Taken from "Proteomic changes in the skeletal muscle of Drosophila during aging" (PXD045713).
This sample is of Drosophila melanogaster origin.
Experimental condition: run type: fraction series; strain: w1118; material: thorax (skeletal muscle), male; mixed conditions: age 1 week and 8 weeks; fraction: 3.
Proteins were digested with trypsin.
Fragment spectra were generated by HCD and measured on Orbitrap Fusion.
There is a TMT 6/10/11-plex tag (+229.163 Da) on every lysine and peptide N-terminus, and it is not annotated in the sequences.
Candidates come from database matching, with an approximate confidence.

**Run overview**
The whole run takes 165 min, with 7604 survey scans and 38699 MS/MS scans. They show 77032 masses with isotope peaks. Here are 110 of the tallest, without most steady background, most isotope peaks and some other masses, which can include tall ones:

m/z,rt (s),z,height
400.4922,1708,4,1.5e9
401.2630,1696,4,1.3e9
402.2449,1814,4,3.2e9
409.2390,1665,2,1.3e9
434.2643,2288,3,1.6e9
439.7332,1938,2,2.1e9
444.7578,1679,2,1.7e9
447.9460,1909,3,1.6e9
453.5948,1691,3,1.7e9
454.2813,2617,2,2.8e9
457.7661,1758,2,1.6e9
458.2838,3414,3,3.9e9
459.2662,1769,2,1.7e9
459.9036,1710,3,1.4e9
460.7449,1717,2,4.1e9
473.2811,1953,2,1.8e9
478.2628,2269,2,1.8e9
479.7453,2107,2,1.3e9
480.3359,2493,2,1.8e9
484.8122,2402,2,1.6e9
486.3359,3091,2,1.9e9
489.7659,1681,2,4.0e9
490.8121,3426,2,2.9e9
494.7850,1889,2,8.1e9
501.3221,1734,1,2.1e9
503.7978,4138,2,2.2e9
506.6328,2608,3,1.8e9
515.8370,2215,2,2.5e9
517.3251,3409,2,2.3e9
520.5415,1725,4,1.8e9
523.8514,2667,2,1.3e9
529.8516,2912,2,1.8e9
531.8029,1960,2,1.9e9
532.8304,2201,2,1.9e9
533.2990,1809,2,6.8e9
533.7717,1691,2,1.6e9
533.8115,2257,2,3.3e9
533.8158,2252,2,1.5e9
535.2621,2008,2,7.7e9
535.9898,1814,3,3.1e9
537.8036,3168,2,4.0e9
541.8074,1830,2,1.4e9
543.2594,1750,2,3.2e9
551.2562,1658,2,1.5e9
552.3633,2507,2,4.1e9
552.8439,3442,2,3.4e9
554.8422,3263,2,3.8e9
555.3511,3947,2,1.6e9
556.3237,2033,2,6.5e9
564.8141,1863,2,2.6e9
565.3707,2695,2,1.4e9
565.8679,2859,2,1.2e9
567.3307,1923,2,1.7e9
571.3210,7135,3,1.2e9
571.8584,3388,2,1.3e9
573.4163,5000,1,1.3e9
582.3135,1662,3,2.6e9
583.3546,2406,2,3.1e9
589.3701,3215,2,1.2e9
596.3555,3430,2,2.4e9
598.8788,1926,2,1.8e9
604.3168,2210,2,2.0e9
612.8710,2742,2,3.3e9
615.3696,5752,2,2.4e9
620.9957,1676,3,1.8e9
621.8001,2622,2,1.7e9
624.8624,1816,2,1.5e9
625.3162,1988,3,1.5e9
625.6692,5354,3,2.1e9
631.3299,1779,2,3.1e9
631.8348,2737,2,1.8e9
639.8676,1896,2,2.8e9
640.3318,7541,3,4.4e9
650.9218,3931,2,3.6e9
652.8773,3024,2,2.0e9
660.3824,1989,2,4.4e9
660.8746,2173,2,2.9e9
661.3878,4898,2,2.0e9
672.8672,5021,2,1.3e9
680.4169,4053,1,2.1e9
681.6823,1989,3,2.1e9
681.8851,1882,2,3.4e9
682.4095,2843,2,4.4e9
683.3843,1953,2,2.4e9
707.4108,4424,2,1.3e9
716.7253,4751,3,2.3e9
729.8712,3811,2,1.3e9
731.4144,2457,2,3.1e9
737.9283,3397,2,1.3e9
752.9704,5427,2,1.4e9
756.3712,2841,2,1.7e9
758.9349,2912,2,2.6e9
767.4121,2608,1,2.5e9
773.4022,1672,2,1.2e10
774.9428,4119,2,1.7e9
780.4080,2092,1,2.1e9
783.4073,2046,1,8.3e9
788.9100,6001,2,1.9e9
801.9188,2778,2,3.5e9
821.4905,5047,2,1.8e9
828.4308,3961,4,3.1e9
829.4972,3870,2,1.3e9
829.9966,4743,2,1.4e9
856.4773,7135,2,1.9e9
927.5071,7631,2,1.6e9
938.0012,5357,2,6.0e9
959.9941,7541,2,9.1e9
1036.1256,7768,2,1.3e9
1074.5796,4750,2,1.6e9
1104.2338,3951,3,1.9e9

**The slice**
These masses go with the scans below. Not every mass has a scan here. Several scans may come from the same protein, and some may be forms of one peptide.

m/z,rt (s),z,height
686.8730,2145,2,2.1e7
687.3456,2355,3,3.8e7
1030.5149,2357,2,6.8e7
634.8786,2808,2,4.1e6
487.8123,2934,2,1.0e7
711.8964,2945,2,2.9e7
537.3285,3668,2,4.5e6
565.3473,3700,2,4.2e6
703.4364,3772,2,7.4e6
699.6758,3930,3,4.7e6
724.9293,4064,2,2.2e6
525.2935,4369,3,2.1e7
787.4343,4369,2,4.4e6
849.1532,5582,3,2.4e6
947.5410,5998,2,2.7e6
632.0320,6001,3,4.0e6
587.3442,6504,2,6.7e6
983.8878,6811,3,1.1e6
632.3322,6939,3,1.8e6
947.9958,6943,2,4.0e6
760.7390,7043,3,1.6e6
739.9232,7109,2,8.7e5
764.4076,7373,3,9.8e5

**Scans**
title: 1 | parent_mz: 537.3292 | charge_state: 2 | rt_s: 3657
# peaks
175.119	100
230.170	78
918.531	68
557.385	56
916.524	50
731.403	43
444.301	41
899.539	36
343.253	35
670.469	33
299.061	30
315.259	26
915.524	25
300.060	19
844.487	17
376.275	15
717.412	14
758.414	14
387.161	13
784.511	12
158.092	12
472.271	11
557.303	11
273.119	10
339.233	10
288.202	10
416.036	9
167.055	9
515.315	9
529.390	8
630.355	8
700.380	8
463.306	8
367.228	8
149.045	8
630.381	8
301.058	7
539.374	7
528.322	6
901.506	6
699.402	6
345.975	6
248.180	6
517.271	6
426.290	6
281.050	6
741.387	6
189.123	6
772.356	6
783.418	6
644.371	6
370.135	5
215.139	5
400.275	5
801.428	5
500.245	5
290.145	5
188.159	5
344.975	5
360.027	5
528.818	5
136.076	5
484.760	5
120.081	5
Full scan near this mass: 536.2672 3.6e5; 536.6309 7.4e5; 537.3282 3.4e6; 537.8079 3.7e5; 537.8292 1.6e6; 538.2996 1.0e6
Shortlist:
1. ITLLNDR | about even
2. LTILNDR | about even
3. LTLLNDR | less likely
Assigned peaks (top candidate): y1-NH3+ (158.092), y1+ (175.119), internal TL (215.139), intact tag (230.170), y2-NH3+ (273.119), y2+ (290.145), a1+ (315.259), b1+ (343.253), y3-NH3+ (387.161), b2-H2O+ (426.290), b2+ (444.301), y4-NH3+ (500.245), y4+ (517.271), precursor-H2O++ (528.322), precursor-NH3++ (528.818), a3+ (529.390), b3-H2O+ (539.374), b3+ (557.385), y5+ (630.355), b4+ (670.469), y6+ (731.403), b5+ (784.511), b6+ (899.539)

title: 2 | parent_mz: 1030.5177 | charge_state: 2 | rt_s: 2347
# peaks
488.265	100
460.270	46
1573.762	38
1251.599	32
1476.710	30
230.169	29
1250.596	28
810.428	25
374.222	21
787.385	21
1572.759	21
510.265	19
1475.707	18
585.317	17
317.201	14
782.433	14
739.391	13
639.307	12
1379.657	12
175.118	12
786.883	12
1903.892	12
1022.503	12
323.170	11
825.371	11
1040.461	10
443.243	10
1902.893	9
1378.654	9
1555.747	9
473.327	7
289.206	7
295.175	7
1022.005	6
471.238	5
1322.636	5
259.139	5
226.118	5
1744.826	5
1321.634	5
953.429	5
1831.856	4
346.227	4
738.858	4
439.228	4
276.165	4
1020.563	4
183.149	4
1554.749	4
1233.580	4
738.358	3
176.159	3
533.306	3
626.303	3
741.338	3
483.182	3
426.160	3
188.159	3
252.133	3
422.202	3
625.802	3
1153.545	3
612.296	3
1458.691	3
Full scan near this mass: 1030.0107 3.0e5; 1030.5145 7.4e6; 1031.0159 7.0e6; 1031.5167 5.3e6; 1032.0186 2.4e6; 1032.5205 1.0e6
Shortlist:
1. SGNPPGAPLSQGEEAYTR | almost certain
Assigned peaks: y1+ (175.118), internal PGA (226.118), intact tag (230.169), internal PPG (252.133), y2-NH3+ (259.139), y2+ (276.165), a1+ (289.206), b1+ (317.201), internal PPGA (323.170), a2+ (346.227), b2+ (374.222), y3-NH3+ (422.202), y3+ (439.228), a3+ (460.270), b3-NH3+ (471.238), b3+ (488.265), y4+ (510.265), internal PPGAPL (533.306), b4+ (585.317), internal PLSQGE (612.296), y11++ (625.802), y11++ M+1 (626.303), y5+ (639.307), y14++ (738.358), y14++ M+1 (738.858), b6+ (739.391), a7+ (782.433), y15++ (786.883), y15++ M+1 (787.385), b7+ (810.428), y7+ (825.371), y8+ (953.429), b9+ (1020.563), precursor-NH3++ (1022.005), precursor-NH3++ M+1 (1022.503), y9+ (1040.461), y10+ (1153.545), y11-NH3+ (1233.580), y11+ (1250.596), y11+ M+1 (1251.599), y12+ (1321.634), y12+ M+1 (1322.636), y13+ (1378.654), y13+ M+1 (1379.657), y14-NH3+ (1458.691), y14+ (1475.707), y14+ M+1 (1476.710), y15-H2O+ (1554.749), y15+ (1572.759), y15+ M+1 (1573.762)

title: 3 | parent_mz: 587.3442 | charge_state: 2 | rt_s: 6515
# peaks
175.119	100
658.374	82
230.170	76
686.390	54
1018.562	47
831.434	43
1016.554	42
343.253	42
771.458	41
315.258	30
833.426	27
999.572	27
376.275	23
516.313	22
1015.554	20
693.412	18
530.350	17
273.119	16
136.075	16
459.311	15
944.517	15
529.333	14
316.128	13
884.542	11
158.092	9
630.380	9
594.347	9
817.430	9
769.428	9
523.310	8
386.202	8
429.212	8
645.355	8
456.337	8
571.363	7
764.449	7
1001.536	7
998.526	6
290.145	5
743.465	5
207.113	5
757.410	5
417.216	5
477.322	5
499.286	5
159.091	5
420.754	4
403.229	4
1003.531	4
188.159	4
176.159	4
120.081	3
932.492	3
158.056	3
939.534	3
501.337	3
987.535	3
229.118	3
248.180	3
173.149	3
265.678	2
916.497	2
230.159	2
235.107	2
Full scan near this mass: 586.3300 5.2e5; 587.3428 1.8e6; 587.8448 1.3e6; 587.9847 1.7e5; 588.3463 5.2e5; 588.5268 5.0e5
Shortlist:
1. IWEILDR | almost certain
Assigned peaks: y1-NH3+ (158.092), Imm-W (159.091), y1+ (175.119), internal LD (229.118), intact tag (230.170), y2-NH3+ (273.119), y2+ (290.145), a1+ (315.258), internal WE (316.128), b1+ (343.253), y3-NH3+ (386.202), y3+ (403.229), internal WEI (429.212), y4-NH3+ (499.286), a2+ (501.337), y4+ (516.313), b2+ (529.333), a3+ (630.380), y5+ (645.355), b3+ (658.374), a4+ (743.465), b4+ (771.458), y6+ (831.434), b5+ (884.542), b6+ (999.572)

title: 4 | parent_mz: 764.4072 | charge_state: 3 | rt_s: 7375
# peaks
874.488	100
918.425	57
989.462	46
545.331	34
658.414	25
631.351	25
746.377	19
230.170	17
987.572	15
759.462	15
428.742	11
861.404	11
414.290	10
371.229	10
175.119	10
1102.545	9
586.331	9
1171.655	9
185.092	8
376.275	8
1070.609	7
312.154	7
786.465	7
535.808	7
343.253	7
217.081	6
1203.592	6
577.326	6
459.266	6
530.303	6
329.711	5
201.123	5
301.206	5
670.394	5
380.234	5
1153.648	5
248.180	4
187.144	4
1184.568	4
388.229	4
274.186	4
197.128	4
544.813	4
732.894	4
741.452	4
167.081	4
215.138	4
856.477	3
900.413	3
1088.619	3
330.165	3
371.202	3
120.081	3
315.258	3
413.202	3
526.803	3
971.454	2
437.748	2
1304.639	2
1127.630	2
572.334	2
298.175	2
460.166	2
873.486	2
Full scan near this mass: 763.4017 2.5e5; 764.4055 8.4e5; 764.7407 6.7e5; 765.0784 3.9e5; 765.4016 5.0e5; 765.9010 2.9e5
Shortlist:
1. ALMLTDLTTLAGDDTAANVR | almost certain
Assigned peaks: y1+ (175.119), internal LT-CO (187.144), internal LT-H2O (197.128), internal LT (215.138), internal TD (217.081), intact tag (230.170), y2+ (274.186), b1+ (301.206), internal LTD-H2O (312.154), internal LTD (330.165), y3-NH3+ (371.202), y3+ (388.229), b2+ (414.290), y4+ (459.266), y5+ (530.303), b3+ (545.331), y6+ (631.351), b4+ (658.414), b5-H2O+ (741.452), y7+ (746.377), b5+ (759.462), b6-H2O+ (856.477), y8+ (861.404), b6+ (874.488), y9-H2O+ (900.413), y9+ (918.425), y10-H2O+ (971.454), b7+ (987.572), y10+ (989.462), b8-H2O+ (1070.609), b8+ (1088.619), y11+ (1102.545), b9-H2O+ (1171.655), y12+ (1203.592), y13+ (1304.639)

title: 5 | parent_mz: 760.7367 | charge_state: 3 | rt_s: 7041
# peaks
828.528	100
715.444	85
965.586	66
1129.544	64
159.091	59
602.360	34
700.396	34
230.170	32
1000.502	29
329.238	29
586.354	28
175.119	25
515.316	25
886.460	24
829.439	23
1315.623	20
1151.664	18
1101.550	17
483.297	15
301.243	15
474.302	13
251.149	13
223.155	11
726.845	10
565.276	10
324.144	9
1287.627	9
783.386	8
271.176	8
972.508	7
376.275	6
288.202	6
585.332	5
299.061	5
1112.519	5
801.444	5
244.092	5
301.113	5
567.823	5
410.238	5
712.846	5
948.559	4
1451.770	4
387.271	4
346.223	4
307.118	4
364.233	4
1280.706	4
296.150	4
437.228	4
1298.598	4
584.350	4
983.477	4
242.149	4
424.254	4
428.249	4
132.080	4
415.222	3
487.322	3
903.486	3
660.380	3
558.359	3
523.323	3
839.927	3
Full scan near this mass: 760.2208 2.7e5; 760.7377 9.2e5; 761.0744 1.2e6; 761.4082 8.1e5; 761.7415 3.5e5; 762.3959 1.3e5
Shortlist:
1. VWANEGNEWHLIQSVIR | almost certain
Assigned peaks: Imm-W (159.091), y1+ (175.119), internal HL-CO (223.155), intact tag (230.170), internal IQ (242.149), internal NE (244.092), internal HL (251.149), y2-NH3+ (271.176), y2+ (288.202), internal WH-CO (296.150), internal NEG (301.113), a1+ (301.243), internal WH (324.144), b1+ (329.238), internal HLI (364.233), y3+ (387.271), internal IQSV (428.249), internal WHL (437.228), y4+ (474.302), y8++ (483.297), a2+ (487.322), b2+ (515.316), a3+ (558.359), y9-NH3++ (567.823), y5-H2O+ (584.350), y5-NH3+ (585.332), b3+ (586.354), y5+ (602.360), b4+ (700.396), y6+ (715.444), b10++ (726.845), b11++ (783.386), a5+ (801.444), y7+ (828.528), b5+ (829.439), b12++ (839.927), b6+ (886.460), y8-NH3+ (948.559), y8+ (965.586), a7+ (972.508), b7-NH3+ (983.477), b7+ (1000.502), a8+ (1101.550), b8-NH3+ (1112.519), b8+ (1129.544), y9+ (1151.664), y10+ (1280.706), a9+ (1287.627), b9-NH3+ (1298.598), b9+ (1315.623), y12+ (1451.770)

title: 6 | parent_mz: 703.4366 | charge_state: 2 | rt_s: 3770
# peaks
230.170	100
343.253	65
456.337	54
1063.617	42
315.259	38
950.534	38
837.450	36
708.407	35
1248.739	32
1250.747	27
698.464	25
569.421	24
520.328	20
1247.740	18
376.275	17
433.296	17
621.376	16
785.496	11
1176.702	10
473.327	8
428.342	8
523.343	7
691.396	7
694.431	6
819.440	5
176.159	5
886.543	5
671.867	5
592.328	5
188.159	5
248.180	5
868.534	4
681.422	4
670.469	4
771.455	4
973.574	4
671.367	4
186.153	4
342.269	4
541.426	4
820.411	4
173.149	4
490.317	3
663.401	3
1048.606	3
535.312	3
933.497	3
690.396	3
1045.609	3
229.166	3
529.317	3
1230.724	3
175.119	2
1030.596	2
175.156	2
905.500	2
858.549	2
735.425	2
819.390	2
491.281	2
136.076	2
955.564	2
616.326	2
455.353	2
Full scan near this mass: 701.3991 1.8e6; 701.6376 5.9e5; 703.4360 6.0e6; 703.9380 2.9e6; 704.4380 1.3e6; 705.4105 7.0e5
Shortlist:
1. IIIESTSGK | almost certain
Assigned peaks: intact tag (230.170), a1+ (315.259), b1+ (343.253), y1+ (376.275), a2+ (428.342), y2+ (433.296), b2+ (456.337), y3+ (520.328), a3+ (541.426), b3+ (569.421), y4+ (621.376), a4+ (670.469), y5-H2O+ (690.396), precursor-H2O++ (694.431), b4+ (698.464), y5+ (708.407), b5+ (785.496), y6-H2O+ (819.440), y6+ (837.450), a6+ (858.549), b6-H2O+ (868.534), b6+ (886.543), y7+ (950.534), b7-H2O+ (955.564), b7+ (973.574), b8+ (1030.596), y8-H2O+ (1045.609), y8+ (1063.617)

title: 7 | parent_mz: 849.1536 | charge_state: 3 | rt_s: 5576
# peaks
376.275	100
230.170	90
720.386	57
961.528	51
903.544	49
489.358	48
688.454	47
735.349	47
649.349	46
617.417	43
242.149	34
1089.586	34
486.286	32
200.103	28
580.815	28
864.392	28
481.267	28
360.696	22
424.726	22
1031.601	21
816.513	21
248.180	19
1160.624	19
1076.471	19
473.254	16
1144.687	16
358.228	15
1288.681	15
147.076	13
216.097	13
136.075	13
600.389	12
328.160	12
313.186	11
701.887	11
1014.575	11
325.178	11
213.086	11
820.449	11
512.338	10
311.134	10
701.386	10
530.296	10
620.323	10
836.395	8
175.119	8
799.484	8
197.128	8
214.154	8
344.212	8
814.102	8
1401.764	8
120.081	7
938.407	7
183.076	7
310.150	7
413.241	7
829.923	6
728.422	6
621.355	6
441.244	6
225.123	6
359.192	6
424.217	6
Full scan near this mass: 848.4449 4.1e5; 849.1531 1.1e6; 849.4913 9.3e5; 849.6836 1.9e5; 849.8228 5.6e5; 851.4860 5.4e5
Shortlist:
1. QQYAQLQAQLLQSQAQIK | almost certain
Assigned peaks: Imm-Y (136.075), internal AQ (200.103), internal QL-CO (214.154), internal QS (216.097), intact tag (230.170), internal QL (242.149), internal AQL (313.186), internal QAQ (328.160), b1+ (358.228), y1+ (376.275), internal AQLQ (441.244), b2+ (486.286), y2+ (489.358), y3-NH3+ (600.389), y3+ (617.417), a3+ (621.355), b3+ (649.349), y4+ (688.454), b4+ (720.386), y5-NH3+ (799.484), y5+ (816.513), y6+ (903.544), b6+ (961.528), y7-NH3+ (1014.575), y7+ (1031.601), b7+ (1089.586), y8+ (1144.687), b8+ (1160.624), b9+ (1288.681), b10+ (1401.764)

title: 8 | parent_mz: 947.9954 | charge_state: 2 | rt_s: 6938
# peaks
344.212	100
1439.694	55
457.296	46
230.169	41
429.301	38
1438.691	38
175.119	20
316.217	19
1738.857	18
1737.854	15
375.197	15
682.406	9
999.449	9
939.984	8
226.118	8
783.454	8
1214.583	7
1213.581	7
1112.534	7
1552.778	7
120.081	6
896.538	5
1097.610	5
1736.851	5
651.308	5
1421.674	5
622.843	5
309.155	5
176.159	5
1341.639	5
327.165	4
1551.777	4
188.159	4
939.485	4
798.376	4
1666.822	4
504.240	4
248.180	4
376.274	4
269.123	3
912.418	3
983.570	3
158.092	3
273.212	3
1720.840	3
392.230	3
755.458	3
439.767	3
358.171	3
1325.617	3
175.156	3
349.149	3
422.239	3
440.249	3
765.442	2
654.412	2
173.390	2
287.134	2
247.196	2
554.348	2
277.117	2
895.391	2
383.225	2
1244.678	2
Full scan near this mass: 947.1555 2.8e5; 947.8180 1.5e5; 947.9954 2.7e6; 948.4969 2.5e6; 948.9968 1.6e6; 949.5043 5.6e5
Shortlist:
1. NLPQTLSNFFEAER | almost certain
Assigned peaks: Imm-F (120.081), y1-NH3+ (158.092), y1+ (175.119), internal PQ (226.118), intact tag (230.169), internal FE (277.117), y2-NH3+ (287.134), internal PQT-H2O (309.155), a1+ (316.217), internal PQT (327.165), b1+ (344.212), internal SNF (349.149), y3-NH3+ (358.171), y3+ (375.197), a2+ (429.301), internal LPQT (440.249), b2+ (457.296), y4+ (504.240), b3+ (554.348), y5+ (651.308), a4+ (654.412), b4+ (682.406), a5+ (755.458), b5-H2O+ (765.442), b5+ (783.454), y6+ (798.376), y7-NH3+ (895.391), b6+ (896.538), y7+ (912.418), precursor-NH3++ (939.485), precursor-NH3++ M+1 (939.984), b7+ (983.570), y8+ (999.449), b8+ (1097.610), y9+ (1112.534), y10+ (1213.581), y10+ M+1 (1214.583), b9+ (1244.678), y11+ (1341.639), y12-NH3+ (1421.674), y12+ (1438.691), y12+ M+1 (1439.694), y13+ (1551.777), y13+ M+1 (1552.778)

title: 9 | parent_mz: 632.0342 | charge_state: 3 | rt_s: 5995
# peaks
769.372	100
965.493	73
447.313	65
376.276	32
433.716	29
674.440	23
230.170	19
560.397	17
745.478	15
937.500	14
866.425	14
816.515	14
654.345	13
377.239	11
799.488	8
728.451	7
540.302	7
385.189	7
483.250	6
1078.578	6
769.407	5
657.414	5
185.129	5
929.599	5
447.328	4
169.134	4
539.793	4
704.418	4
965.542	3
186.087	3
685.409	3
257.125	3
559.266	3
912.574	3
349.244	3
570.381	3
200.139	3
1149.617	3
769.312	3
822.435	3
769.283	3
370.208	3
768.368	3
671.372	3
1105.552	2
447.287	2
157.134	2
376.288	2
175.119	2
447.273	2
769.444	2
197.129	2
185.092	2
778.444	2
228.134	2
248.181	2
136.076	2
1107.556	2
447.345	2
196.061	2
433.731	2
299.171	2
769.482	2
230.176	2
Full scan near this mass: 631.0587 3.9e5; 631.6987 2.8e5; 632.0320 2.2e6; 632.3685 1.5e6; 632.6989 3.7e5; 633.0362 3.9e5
Shortlist:
1. FYNDPVIAANLAK | almost certain
Assigned peaks: Imm-Y (136.076), internal IA-CO (157.134), internal PV-CO (169.134), internal IA (185.129), internal AN (186.087), internal PV (197.129), internal NL-CO (200.139), internal NL (228.134), intact tag (230.170), internal AAN (257.125), internal ANL (299.171), a1+ (349.244), internal IAAN (370.208), y1+ (376.276), b1+ (377.239), y2+ (447.313), b2+ (540.302), y3+ (560.397), b3+ (654.345), y4-NH3+ (657.414), y4+ (674.440), y5-NH3+ (728.451), y5+ (745.478), b4+ (769.372), y6-NH3+ (799.488), y6+ (816.515), b5+ (866.425), y7-NH3+ (912.574), y7+ (929.599), a6+ (937.500), b6+ (965.493), b7+ (1078.578), b8+ (1149.617)

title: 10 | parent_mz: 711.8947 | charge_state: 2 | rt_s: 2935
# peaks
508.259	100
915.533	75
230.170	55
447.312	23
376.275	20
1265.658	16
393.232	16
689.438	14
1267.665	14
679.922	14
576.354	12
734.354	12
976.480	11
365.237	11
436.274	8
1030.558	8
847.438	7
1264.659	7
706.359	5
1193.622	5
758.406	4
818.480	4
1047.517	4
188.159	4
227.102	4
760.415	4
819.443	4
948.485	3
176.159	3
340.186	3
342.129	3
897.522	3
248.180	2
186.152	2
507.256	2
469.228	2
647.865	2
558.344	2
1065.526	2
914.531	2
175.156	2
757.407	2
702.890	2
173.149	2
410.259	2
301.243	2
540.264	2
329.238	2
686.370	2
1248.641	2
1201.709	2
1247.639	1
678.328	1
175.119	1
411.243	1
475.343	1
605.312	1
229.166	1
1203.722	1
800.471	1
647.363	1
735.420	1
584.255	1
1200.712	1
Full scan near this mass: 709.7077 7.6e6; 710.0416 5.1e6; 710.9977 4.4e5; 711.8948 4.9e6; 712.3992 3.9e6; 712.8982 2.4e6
Shortlist:
1. YDPELEAK | almost certain
Assigned peaks: internal PE (227.102), intact tag (230.170), internal PEL (340.186), internal DPE (342.129), a1+ (365.237), y1+ (376.275), b1+ (393.232), y2+ (447.312), internal PELE (469.228), b2+ (508.259), internal PELEA (540.264), y3-H2O+ (558.344), y3+ (576.354), b3+ (605.312), y4+ (689.438), precursor-H2O++ (702.890), a4+ (706.359), b4+ (734.354), y5-H2O+ (800.471), y5+ (818.480), a5+ (819.443), b5+ (847.438), y6-H2O+ (897.522), y6+ (915.533), a6+ (948.485), b6+ (976.480), y7+ (1030.558), b7+ (1047.517)

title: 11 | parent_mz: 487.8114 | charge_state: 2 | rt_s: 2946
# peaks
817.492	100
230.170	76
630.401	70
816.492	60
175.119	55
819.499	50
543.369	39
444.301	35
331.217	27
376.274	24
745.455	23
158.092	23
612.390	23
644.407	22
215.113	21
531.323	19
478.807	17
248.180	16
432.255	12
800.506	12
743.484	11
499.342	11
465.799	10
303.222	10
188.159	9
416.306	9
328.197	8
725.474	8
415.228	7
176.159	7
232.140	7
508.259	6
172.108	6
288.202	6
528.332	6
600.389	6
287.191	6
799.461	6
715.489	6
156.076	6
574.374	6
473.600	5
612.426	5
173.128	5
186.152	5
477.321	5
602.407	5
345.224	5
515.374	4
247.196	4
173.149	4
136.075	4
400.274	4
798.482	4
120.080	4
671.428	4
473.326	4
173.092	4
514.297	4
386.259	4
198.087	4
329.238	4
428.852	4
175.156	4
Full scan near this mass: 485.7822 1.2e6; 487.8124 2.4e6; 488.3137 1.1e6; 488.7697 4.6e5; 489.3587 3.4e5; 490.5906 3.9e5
Shortlist:
1. TIVSLGR | highly likely
Assigned peaks: y1-NH3+ (158.092), y1+ (175.119), y2-NH3+ (215.113), intact tag (230.170), y2+ (232.140), a1+ (303.222), y3-NH3+ (328.197), b1+ (331.217), y3+ (345.224), y4-NH3+ (415.228), a2+ (416.306), y4+ (432.255), b2+ (444.301), precursor-H2O++ (478.807), y5-NH3+ (514.297), a3+ (515.374), y5+ (531.323), b3+ (543.369), a4+ (602.407), b4-H2O+ (612.390), b4+ (630.401), y6+ (644.407), a5+ (715.489), b5-H2O+ (725.474), b5+ (743.484), b6+ (800.506)

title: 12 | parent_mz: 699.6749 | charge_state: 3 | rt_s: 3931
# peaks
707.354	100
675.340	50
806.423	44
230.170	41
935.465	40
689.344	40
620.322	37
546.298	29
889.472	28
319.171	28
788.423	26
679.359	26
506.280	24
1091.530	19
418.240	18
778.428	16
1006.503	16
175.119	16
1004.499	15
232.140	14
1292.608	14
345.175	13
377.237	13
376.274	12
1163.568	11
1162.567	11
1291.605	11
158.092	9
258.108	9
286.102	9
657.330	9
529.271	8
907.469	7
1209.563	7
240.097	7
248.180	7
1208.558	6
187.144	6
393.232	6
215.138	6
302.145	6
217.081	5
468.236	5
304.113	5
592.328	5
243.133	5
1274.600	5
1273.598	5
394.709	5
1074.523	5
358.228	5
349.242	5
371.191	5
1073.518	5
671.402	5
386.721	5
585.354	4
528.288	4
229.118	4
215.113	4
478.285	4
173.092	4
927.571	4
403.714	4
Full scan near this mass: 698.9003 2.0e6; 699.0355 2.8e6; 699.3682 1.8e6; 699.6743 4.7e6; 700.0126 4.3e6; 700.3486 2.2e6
Shortlist:
1. FENSVEASDTLEQVSGR | highly likely
Assigned peaks: y1-NH3+ (158.092), y1+ (175.119), internal TL-CO (187.144), y2-NH3+ (215.113), internal TL (215.138), internal DT (217.081), internal VE (229.118), intact tag (230.170), y2+ (232.140), internal EQ-H2O (240.097), internal LE (243.133), internal EQ (258.108), internal SDT-H2O (286.102), y3-NH3+ (302.145), internal SDT (304.113), y3+ (319.171), a1+ (349.242), internal LEQ (371.191), b1+ (377.237), y4+ (418.240), a2+ (478.285), b2+ (506.280), y5-H2O+ (528.288), y5-NH3+ (529.271), y5+ (546.298), a3+ (592.328), b3+ (620.322), y6-H2O+ (657.330), y6+ (675.340), a4+ (679.359), b4-H2O+ (689.344), b4+ (707.354), a5+ (778.428), y7+ (788.423), b5+ (806.423), y8+ (889.472), a6+ (907.469), b6+ (935.465), y9+ (1004.499), b7+ (1006.503), y10-H2O+ (1073.518), y10-H2O+ M+1 (1074.523), y10+ (1091.530), y11+ (1162.567), y11+ M+1 (1163.568), b9+ (1208.558), b9+ M+1 (1209.563), y12-H2O+ (1273.598), y12-H2O+ M+1 (1274.600), y12+ (1291.605), y12+ M+1 (1292.608)

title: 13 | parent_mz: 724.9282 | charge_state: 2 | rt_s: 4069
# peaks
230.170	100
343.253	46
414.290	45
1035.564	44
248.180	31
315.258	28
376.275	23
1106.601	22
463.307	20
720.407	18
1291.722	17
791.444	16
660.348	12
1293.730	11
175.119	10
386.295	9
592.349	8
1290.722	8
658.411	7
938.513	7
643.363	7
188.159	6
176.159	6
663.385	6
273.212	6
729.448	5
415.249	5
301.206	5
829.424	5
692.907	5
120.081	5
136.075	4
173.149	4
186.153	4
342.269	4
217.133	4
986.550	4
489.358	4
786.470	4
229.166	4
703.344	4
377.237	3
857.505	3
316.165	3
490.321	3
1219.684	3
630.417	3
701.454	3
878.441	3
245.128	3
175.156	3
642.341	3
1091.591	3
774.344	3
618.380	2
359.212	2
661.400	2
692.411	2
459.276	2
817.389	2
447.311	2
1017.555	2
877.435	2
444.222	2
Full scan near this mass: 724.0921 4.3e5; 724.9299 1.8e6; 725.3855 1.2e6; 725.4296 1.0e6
Shortlist:
1. IAPFAGAESK | almost certain
Assigned peaks: Imm-F (120.081), internal PF-CO (217.133), intact tag (230.170), internal PF (245.128), a1+ (315.258), internal APF (316.165), b1+ (343.253), y1+ (376.275), a2+ (386.295), b2+ (414.290), internal PFAGA (444.222), y2+ (463.307), y3+ (592.349), a4+ (630.417), b4+ (658.411), y4+ (663.385), a5+ (701.454), y5+ (720.407), b5+ (729.448), b6+ (786.470), y6+ (791.444), b7+ (857.505), y7+ (938.513), b8+ (986.550), y8-H2O+ (1017.555), y8+ (1035.564), y9+ (1106.601)

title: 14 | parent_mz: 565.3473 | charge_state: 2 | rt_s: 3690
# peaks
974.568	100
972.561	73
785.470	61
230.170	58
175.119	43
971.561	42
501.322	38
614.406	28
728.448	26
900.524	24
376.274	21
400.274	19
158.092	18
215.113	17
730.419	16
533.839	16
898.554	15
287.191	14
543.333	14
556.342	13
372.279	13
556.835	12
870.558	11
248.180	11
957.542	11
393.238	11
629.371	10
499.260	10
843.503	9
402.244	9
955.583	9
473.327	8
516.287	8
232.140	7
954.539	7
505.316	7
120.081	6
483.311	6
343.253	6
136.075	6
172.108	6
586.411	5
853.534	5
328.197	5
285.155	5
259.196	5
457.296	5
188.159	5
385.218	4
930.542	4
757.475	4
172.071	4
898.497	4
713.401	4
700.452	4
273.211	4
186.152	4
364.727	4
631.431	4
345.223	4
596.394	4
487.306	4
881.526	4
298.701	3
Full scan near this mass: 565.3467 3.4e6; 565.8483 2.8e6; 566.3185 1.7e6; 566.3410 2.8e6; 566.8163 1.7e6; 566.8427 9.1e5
Shortlist:
1. GLTLNGLGR | almost certain
Assigned peaks: y1-NH3+ (158.092), internal NG (172.071), y1+ (175.119), y2-NH3+ (215.113), intact tag (230.170), y2+ (232.140), a1+ (259.196), internal LNG (285.155), b1+ (287.191), y3-NH3+ (328.197), y3+ (345.223), a2+ (372.279), y4-NH3+ (385.218), b2+ (400.274), y4+ (402.244), a3+ (473.327), b3-H2O+ (483.311), y5-NH3+ (499.260), b3+ (501.322), y5+ (516.287), precursor-H2O++ (556.342), precursor-NH3++ (556.835), a4+ (586.411), b4-H2O+ (596.394), b4+ (614.406), y6+ (629.371), a5+ (700.452), b5+ (728.448), y7+ (730.419), a6+ (757.475), b6+ (785.470), y8+ (843.503), a7+ (870.558), b7-NH3+ (881.526), b7+ (898.554), b8+ (955.583)

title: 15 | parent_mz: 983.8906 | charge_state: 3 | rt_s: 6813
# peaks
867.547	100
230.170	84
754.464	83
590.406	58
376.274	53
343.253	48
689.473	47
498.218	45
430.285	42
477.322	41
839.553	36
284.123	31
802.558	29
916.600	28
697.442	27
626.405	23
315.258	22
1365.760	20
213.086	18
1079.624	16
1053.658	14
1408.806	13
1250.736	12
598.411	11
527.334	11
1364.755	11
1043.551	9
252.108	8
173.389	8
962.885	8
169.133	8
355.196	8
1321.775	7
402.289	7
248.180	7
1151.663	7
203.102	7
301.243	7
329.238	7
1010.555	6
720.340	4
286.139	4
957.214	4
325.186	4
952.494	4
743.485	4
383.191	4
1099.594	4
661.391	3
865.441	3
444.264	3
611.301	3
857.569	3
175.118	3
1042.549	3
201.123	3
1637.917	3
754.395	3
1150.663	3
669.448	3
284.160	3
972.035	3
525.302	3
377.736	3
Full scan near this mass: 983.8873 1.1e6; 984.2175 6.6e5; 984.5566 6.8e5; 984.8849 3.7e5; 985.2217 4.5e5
Shortlist:
1. LSPVAGIPDAVDISAGGM[Oxidation]HNLVLTK | almost certain
Assigned peaks: internal IS (201.123), internal PD (213.086), intact tag (230.170), internal HN (252.108), internal PDA (284.123), internal SPV (284.160), internal DAV (286.139), a1+ (315.258), internal PVAG (325.186), b1+ (343.253), internal SPVA (355.196), y1+ (376.274), internal GIPD (383.191), a2+ (402.289), b2+ (430.285), y2+ (477.322), internal PDAVD (498.218), b3+ (527.334), y3+ (590.406), a4+ (598.411), internal PDAVDI (611.301), b4+ (626.405), a5+ (669.448), y4+ (689.473), b5+ (697.442), b6+ (754.464), y5+ (802.558), a7+ (839.553), b7+ (867.547), y6+ (916.600), y7+ (1053.658), b9+ (1079.624), b10+ (1150.663), y10-CH4SO+ (1250.736), y11-CH4SO+ (1321.775), b12+ (1364.755), y12-CH4SO+ (1408.806)

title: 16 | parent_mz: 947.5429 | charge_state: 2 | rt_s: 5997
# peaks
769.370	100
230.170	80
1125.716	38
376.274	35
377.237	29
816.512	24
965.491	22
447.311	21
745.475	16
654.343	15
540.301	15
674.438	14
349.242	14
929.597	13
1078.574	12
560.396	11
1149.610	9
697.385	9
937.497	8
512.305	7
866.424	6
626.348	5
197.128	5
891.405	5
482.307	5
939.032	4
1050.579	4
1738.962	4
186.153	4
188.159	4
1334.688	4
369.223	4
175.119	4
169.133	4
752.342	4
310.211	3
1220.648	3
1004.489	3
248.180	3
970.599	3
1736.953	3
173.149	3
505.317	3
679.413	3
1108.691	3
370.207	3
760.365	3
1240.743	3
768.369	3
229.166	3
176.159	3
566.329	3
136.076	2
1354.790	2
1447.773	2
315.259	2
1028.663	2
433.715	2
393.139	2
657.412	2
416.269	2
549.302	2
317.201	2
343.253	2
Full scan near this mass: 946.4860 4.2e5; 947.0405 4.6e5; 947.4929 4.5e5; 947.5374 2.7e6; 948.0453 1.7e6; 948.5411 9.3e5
The same neutral mass as scan 9, in a different charge state and at about the same time. Shared peaks include scan 9's b8+, y1+, y2+, y3+, y4+, y5+, y6+ and y7+.
Shortlist:
1. FYNDPVIAANLAK | almost certain
Assigned peaks: Imm-Y (136.076), internal PV-CO (169.133), internal PV (197.128), intact tag (230.170), internal PVI (310.211), a1+ (349.242), internal IAAN (370.207), y1+ (376.274), b1+ (377.237), internal YND (393.139), y2+ (447.311), a2+ (512.305), b2+ (540.301), y3+ (560.396), internal PVIAAN (566.329), a3+ (626.348), b3+ (654.343), y4-NH3+ (657.412), y4+ (674.438), y5+ (745.475), b4-NH3+ (752.342), b4+ (769.370), y6+ (816.512), b5+ (866.424), y7+ (929.597), a6+ (937.497), precursor-NH3++ (939.032), b6+ (965.491), y8+ (1028.663), a7+ (1050.579), b7+ (1078.574), y9-NH3+ (1108.691), y9+ (1125.716), b8+ (1149.610), b9+ (1220.648), y10+ (1240.743), b10+ (1334.688), y11+ (1354.790), b11+ (1447.773)

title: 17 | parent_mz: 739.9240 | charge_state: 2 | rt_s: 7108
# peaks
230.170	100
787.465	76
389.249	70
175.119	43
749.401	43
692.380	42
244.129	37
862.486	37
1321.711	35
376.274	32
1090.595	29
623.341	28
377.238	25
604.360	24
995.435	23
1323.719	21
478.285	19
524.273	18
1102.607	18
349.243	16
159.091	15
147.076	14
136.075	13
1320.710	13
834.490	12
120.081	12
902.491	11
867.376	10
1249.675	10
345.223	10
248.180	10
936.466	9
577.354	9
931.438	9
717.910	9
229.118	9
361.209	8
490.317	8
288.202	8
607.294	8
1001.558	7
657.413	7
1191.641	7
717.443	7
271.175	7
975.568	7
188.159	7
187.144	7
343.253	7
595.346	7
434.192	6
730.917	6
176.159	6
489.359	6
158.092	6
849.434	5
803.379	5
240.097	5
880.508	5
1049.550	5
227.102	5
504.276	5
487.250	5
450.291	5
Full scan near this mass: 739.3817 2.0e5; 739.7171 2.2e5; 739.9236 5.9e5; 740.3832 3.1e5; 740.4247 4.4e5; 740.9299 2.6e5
Shortlist:
1. FTVDGIIDTLR | almost certain
Assigned peaks: Imm-F (120.081), y1-NH3+ (158.092), y1+ (175.119), internal ID (229.118), intact tag (230.170), y2-NH3+ (271.175), y2+ (288.202), a1+ (349.243), b1+ (377.238), y3+ (389.249), a2+ (450.291), b2+ (478.285), y4-NH3+ (487.250), y4+ (504.276), b3+ (577.354), b4+ (692.380), precursor-H2O++ (730.917), b5+ (749.401), y7+ (787.465), a6+ (834.490), b6+ (862.486), y8+ (902.491), b7+ (975.568), y9+ (1001.558), b8+ (1090.595), y10+ (1102.607), b9+ (1191.641)

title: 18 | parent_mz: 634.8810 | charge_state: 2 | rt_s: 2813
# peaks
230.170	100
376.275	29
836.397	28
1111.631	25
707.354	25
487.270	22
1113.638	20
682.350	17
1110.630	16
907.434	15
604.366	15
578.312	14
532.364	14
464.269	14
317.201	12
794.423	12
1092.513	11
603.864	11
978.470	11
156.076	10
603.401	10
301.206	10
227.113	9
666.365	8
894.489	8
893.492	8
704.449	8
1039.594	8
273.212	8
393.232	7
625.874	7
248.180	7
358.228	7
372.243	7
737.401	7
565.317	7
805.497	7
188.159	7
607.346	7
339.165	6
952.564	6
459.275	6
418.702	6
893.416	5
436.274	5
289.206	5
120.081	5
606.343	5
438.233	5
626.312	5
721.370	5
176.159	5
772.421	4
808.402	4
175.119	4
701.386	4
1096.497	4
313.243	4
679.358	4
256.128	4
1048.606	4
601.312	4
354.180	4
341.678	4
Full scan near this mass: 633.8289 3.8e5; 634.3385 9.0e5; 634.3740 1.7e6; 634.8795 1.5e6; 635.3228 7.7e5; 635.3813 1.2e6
Shortlist:
1. SFTTAGVK | almost certain
Assigned peaks: Imm-F (120.081), intact tag (230.170), a1+ (289.206), b1+ (317.201), y1+ (376.275), a2+ (436.274), b2+ (464.269), y3+ (532.364), b3+ (565.317), y4+ (603.401), precursor-H2O++ (625.874), b4+ (666.365), y5+ (704.449), b5+ (737.401), b6+ (794.423), y6+ (805.497), b7+ (893.492), b7+ M+1 (894.489), y7+ (952.564)

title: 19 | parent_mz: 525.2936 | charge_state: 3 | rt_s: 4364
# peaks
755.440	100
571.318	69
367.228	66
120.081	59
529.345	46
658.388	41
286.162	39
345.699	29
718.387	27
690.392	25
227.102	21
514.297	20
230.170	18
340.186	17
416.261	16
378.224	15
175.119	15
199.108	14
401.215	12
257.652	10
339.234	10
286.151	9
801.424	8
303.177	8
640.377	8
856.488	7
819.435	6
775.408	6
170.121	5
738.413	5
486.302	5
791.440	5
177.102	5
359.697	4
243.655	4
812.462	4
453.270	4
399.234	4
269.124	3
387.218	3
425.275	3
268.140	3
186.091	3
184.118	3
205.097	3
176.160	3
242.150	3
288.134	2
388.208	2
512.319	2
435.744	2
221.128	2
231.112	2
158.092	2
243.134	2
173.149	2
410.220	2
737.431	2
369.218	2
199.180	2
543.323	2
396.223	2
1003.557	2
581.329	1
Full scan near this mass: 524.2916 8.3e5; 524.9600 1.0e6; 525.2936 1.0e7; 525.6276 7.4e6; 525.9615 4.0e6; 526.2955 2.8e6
Shortlist:
1. HFGFTPELIQR | almost certain
Assigned peaks: Imm-F (120.081), y1-NH3+ (158.092), y1+ (175.119), internal FG-CO (177.102), b1++ (184.118), internal TP (199.108), internal FG (205.097), internal PE (227.102), intact tag (230.170), internal IQ (242.150), internal EL (243.134), b2++ (257.652), y2-NH3+ (286.151), b3++ (286.162), y2+ (303.177), a1+ (339.234), internal PEL (340.186), b4++ (359.697), b1+ (367.228), y6-H2O++ (369.218), y6++ (378.224), y3-NH3+ (399.234), b5-H2O++ (401.215), b5++ (410.220), y3+ (416.261), internal PELI (453.270), a2+ (486.302), y4-NH3+ (512.319), b2+ (514.297), y4+ (529.345), a3+ (543.323), b3+ (571.318), internal PELIQ (581.329), y5-H2O+ (640.377), y5+ (658.388), a4+ (690.392), b4+ (718.387), y6-H2O+ (737.431), y6-NH3+ (738.413), y6+ (755.440), a5+ (791.440), b5-H2O+ (801.424), b5+ (819.435), y7+ (856.488), y8+ (1003.557)

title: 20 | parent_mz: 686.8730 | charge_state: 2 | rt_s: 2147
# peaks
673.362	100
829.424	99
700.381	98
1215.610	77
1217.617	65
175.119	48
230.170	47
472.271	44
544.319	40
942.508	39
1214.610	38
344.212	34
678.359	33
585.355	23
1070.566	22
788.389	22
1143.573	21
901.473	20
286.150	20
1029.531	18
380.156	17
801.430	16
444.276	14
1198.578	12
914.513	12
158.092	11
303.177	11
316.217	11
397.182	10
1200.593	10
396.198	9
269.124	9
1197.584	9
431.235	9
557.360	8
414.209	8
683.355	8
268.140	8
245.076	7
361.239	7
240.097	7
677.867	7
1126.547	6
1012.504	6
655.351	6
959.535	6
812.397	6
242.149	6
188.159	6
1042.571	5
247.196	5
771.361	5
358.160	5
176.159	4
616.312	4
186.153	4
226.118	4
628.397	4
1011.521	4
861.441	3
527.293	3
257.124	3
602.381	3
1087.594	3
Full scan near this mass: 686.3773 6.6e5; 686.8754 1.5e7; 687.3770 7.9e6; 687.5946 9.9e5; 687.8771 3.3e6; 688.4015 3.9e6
Shortlist:
1. NQLDELQQR | almost certain
Assigned peaks: y1-NH3+ (158.092), y1+ (175.119), intact tag (230.170), internal QL (242.149), internal DE (245.076), internal QQ (257.124), y2-NH3+ (286.150), y2+ (303.177), a1+ (316.217), b1+ (344.212), internal LDE (358.160), y3-NH3+ (414.209), y3+ (431.235), a2+ (444.276), b2+ (472.271), y4-NH3+ (527.293), y4+ (544.319), a3+ (557.360), b3+ (585.355), y5-H2O+ (655.351), y5+ (673.362), precursor-H2O++ (677.867), precursor-NH3++ (678.359), b4-NH3+ (683.355), b4+ (700.381), y6-NH3+ (771.361), y6+ (788.389), a5+ (801.430), b5-NH3+ (812.397), b5+ (829.424), y7+ (901.473), a6+ (914.513), b6+ (942.508), y8-H2O+ (1011.521), y8-NH3+ (1012.504), y8+ (1029.531), a7+ (1042.571), b7+ (1070.566)

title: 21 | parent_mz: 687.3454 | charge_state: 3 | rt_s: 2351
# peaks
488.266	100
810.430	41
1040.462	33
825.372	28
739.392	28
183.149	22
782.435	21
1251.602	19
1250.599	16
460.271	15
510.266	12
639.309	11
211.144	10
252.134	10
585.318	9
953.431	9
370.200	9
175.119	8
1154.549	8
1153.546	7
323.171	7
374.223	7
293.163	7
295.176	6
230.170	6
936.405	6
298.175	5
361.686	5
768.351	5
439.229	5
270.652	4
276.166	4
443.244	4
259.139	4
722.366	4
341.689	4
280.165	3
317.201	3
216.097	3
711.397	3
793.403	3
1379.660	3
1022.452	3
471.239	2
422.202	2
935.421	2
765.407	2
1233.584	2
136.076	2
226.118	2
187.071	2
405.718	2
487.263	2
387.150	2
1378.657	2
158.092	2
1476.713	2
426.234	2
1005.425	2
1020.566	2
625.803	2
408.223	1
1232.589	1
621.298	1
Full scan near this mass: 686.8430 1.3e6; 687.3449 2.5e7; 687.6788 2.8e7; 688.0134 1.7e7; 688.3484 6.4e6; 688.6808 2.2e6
Same neutral mass as scan 2, at another charge and at about the same time. Recurring here: scan 2's y5+, y7+, y8+, y9+, y10+, y11+, y11++ and y13+.
Shortlist:
1. SGNPPGAPLSQGEEAYTR | almost certain
Assigned peaks: Imm-Y (136.076), y1-NH3+ (158.092), y1+ (175.119), internal PL-CO (183.149), internal GE (187.071), internal PL (211.144), internal SQ (216.097), internal PGA (226.118), intact tag (230.170), internal PPG (252.134), y2-NH3+ (259.139), y2+ (276.166), internal PLS-H2O (280.165), internal PLS (298.175), b1+ (317.201), internal PPGA (323.171), b2+ (374.223), internal GEEA (387.150), y3-NH3+ (422.202), internal PLSQ (426.234), y3+ (439.229), a3+ (460.271), b3-NH3+ (471.239), b3+ (488.266), y4+ (510.266), b4+ (585.318), y5-H2O+ (621.298), y11++ (625.803), y5+ (639.309), a6+ (711.397), b6-NH3+ (722.366), b6+ (739.392), y6+ (768.351), a7+ (782.435), b7-NH3+ (793.403), b7+ (810.430), y7+ (825.372), y8-H2O+ (935.421), y8-NH3+ (936.405), y8+ (953.431), b9+ (1020.566), y9-H2O+ (1022.452), y9+ (1040.462), y10+ (1153.546), y10+ M+1 (1154.549), y11-H2O+ (1232.589), y11-H2O+ M+1 (1233.584), y11+ (1250.599), y11+ M+1 (1251.602), y13+ (1378.657), y13+ M+1 (1379.660)

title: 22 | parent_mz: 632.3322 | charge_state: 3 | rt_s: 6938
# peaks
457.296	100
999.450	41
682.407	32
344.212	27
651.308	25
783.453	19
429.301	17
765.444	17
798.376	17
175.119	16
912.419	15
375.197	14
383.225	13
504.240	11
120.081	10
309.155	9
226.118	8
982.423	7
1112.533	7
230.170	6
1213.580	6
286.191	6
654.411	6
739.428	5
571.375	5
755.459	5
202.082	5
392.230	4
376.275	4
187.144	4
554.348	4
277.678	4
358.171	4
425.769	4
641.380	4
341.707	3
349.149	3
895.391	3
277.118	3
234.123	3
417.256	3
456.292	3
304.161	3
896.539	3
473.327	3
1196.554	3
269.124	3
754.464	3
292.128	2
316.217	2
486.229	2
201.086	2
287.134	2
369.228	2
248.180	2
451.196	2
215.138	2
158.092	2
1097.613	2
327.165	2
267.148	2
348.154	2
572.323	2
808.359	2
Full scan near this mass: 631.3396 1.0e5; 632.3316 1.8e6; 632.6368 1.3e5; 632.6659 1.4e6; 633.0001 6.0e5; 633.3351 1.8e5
The same neutral mass as scan 8, in a different charge state and at about the same time. Shared peaks include that scan's y3+, y4+, y5+, y6+, y7+, y8+, y9+ and y10+.
Shortlist:
1. NLPQTLSNFFEAER | almost certain
Assigned peaks: Imm-F (120.081), y1-NH3+ (158.092), y1+ (175.119), internal TL-CO (187.144), internal EA (201.086), internal SN (202.082), internal TL (215.138), internal PQ (226.118), intact tag (230.170), internal FE (277.118), y2-NH3+ (287.134), y2+ (304.161), internal PQT-H2O (309.155), a1+ (316.217), internal PQT (327.165), b1+ (344.212), internal FEA (348.154), internal SNF (349.149), y3-NH3+ (358.171), y3+ (375.197), a2+ (429.301), b2+ (457.296), y4-H2O+ (486.229), y4+ (504.240), b3+ (554.348), y5+ (651.308), a4+ (654.411), b4+ (682.407), a5+ (755.459), b5-H2O+ (765.444), b5+ (783.453), y6+ (798.376), y7-NH3+ (895.391), b6+ (896.539), y7+ (912.419), y8-NH3+ (982.423), y8+ (999.450), b8+ (1097.613), y9+ (1112.533), y10-NH3+ (1196.554), y10+ (1213.580)

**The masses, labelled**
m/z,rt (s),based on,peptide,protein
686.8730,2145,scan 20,NQLDELQQR,GM130
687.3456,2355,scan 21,SGNPPGAPLSQGEEAYTR,dnc
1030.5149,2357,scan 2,SGNPPGAPLSQGEEAYTR,dnc
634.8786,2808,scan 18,SFTTAGVK,Mhcl
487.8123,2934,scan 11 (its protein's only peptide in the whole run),TIVSLGR,CG9649 protein (A4V9W2) (rests on one peptide)
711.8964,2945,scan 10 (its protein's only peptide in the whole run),YDPELEAK,FMRFa (rests on one peptide)
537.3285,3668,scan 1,ITLLNDR (I or L uncertain),dnc
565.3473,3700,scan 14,GLTLNGLGR,Naa15-16
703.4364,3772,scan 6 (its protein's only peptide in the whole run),IIIESTSGK,qsm (rests on one peptide)
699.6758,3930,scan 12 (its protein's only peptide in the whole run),FENSVEASDTLEQVSGR,"Uncharacterized protein, isoform B (A0A0B4LET0) (rests on one peptide)"
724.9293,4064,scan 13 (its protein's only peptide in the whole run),IAPFAGAESK,Ten-m (rests on one peptide)
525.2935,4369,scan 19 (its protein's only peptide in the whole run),HFGFTPELIQR,Fnta (rests on one peptide)
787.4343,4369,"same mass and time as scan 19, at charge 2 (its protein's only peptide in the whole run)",HFGFTPELIQR,Fnta (rests on one peptide)
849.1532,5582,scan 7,QQYAQLQAQLLQSQAQIK,GM130
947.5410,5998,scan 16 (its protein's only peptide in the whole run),FYNDPVIAANLAK,IP05455p (Q9VSS4) (rests on one peptide)
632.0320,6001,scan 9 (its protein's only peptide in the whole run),FYNDPVIAANLAK,IP05455p (Q9VSS4) (rests on one peptide)
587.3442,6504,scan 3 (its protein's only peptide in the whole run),IWEILDR,EG:171D11.2 (rests on one peptide)
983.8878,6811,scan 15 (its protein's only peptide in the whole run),LSPVAGIPDAVDISAGGM[Oxidation]HNLVLTK,Rcc1 (rests on one peptide)
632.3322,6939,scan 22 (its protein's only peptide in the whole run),NLPQTLSNFFEAER,GEO07195p1 (Q9VL93) (rests on one peptide)
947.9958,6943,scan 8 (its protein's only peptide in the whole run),NLPQTLSNFFEAER,GEO07195p1 (Q9VL93) (rests on one peptide)
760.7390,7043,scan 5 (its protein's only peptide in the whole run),VWANEGNEWHLIQSVIR,Nup154 (rests on one peptide)
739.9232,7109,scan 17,FTVDGIIDTLR,Mhcl
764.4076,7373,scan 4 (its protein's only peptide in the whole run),ALMLTDLTTLAGDDTAANVR,Dera (rests on one peptide)

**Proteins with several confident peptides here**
- Scans 1, 2 and 21: 2 peptides of 3',5'-cyclic-AMP phosphodiesterase, isoform F (dnc, Q8IRU4). These scans cover residues 32-38 and 97-114 of its 662 residues.
- Scans 7 and 20: 2 peptides of RE72291p (GM130, Q8IGK8). These scans cover residues 216-233 and 481-489 of its 840 residues.
- Scans 17 and 18: 2 peptides of Myosin heavy chain-like, isoform B (Mhcl, Q8INC3). These scans cover residues 1159-1166 and 1176-1186 of its 2194 residues.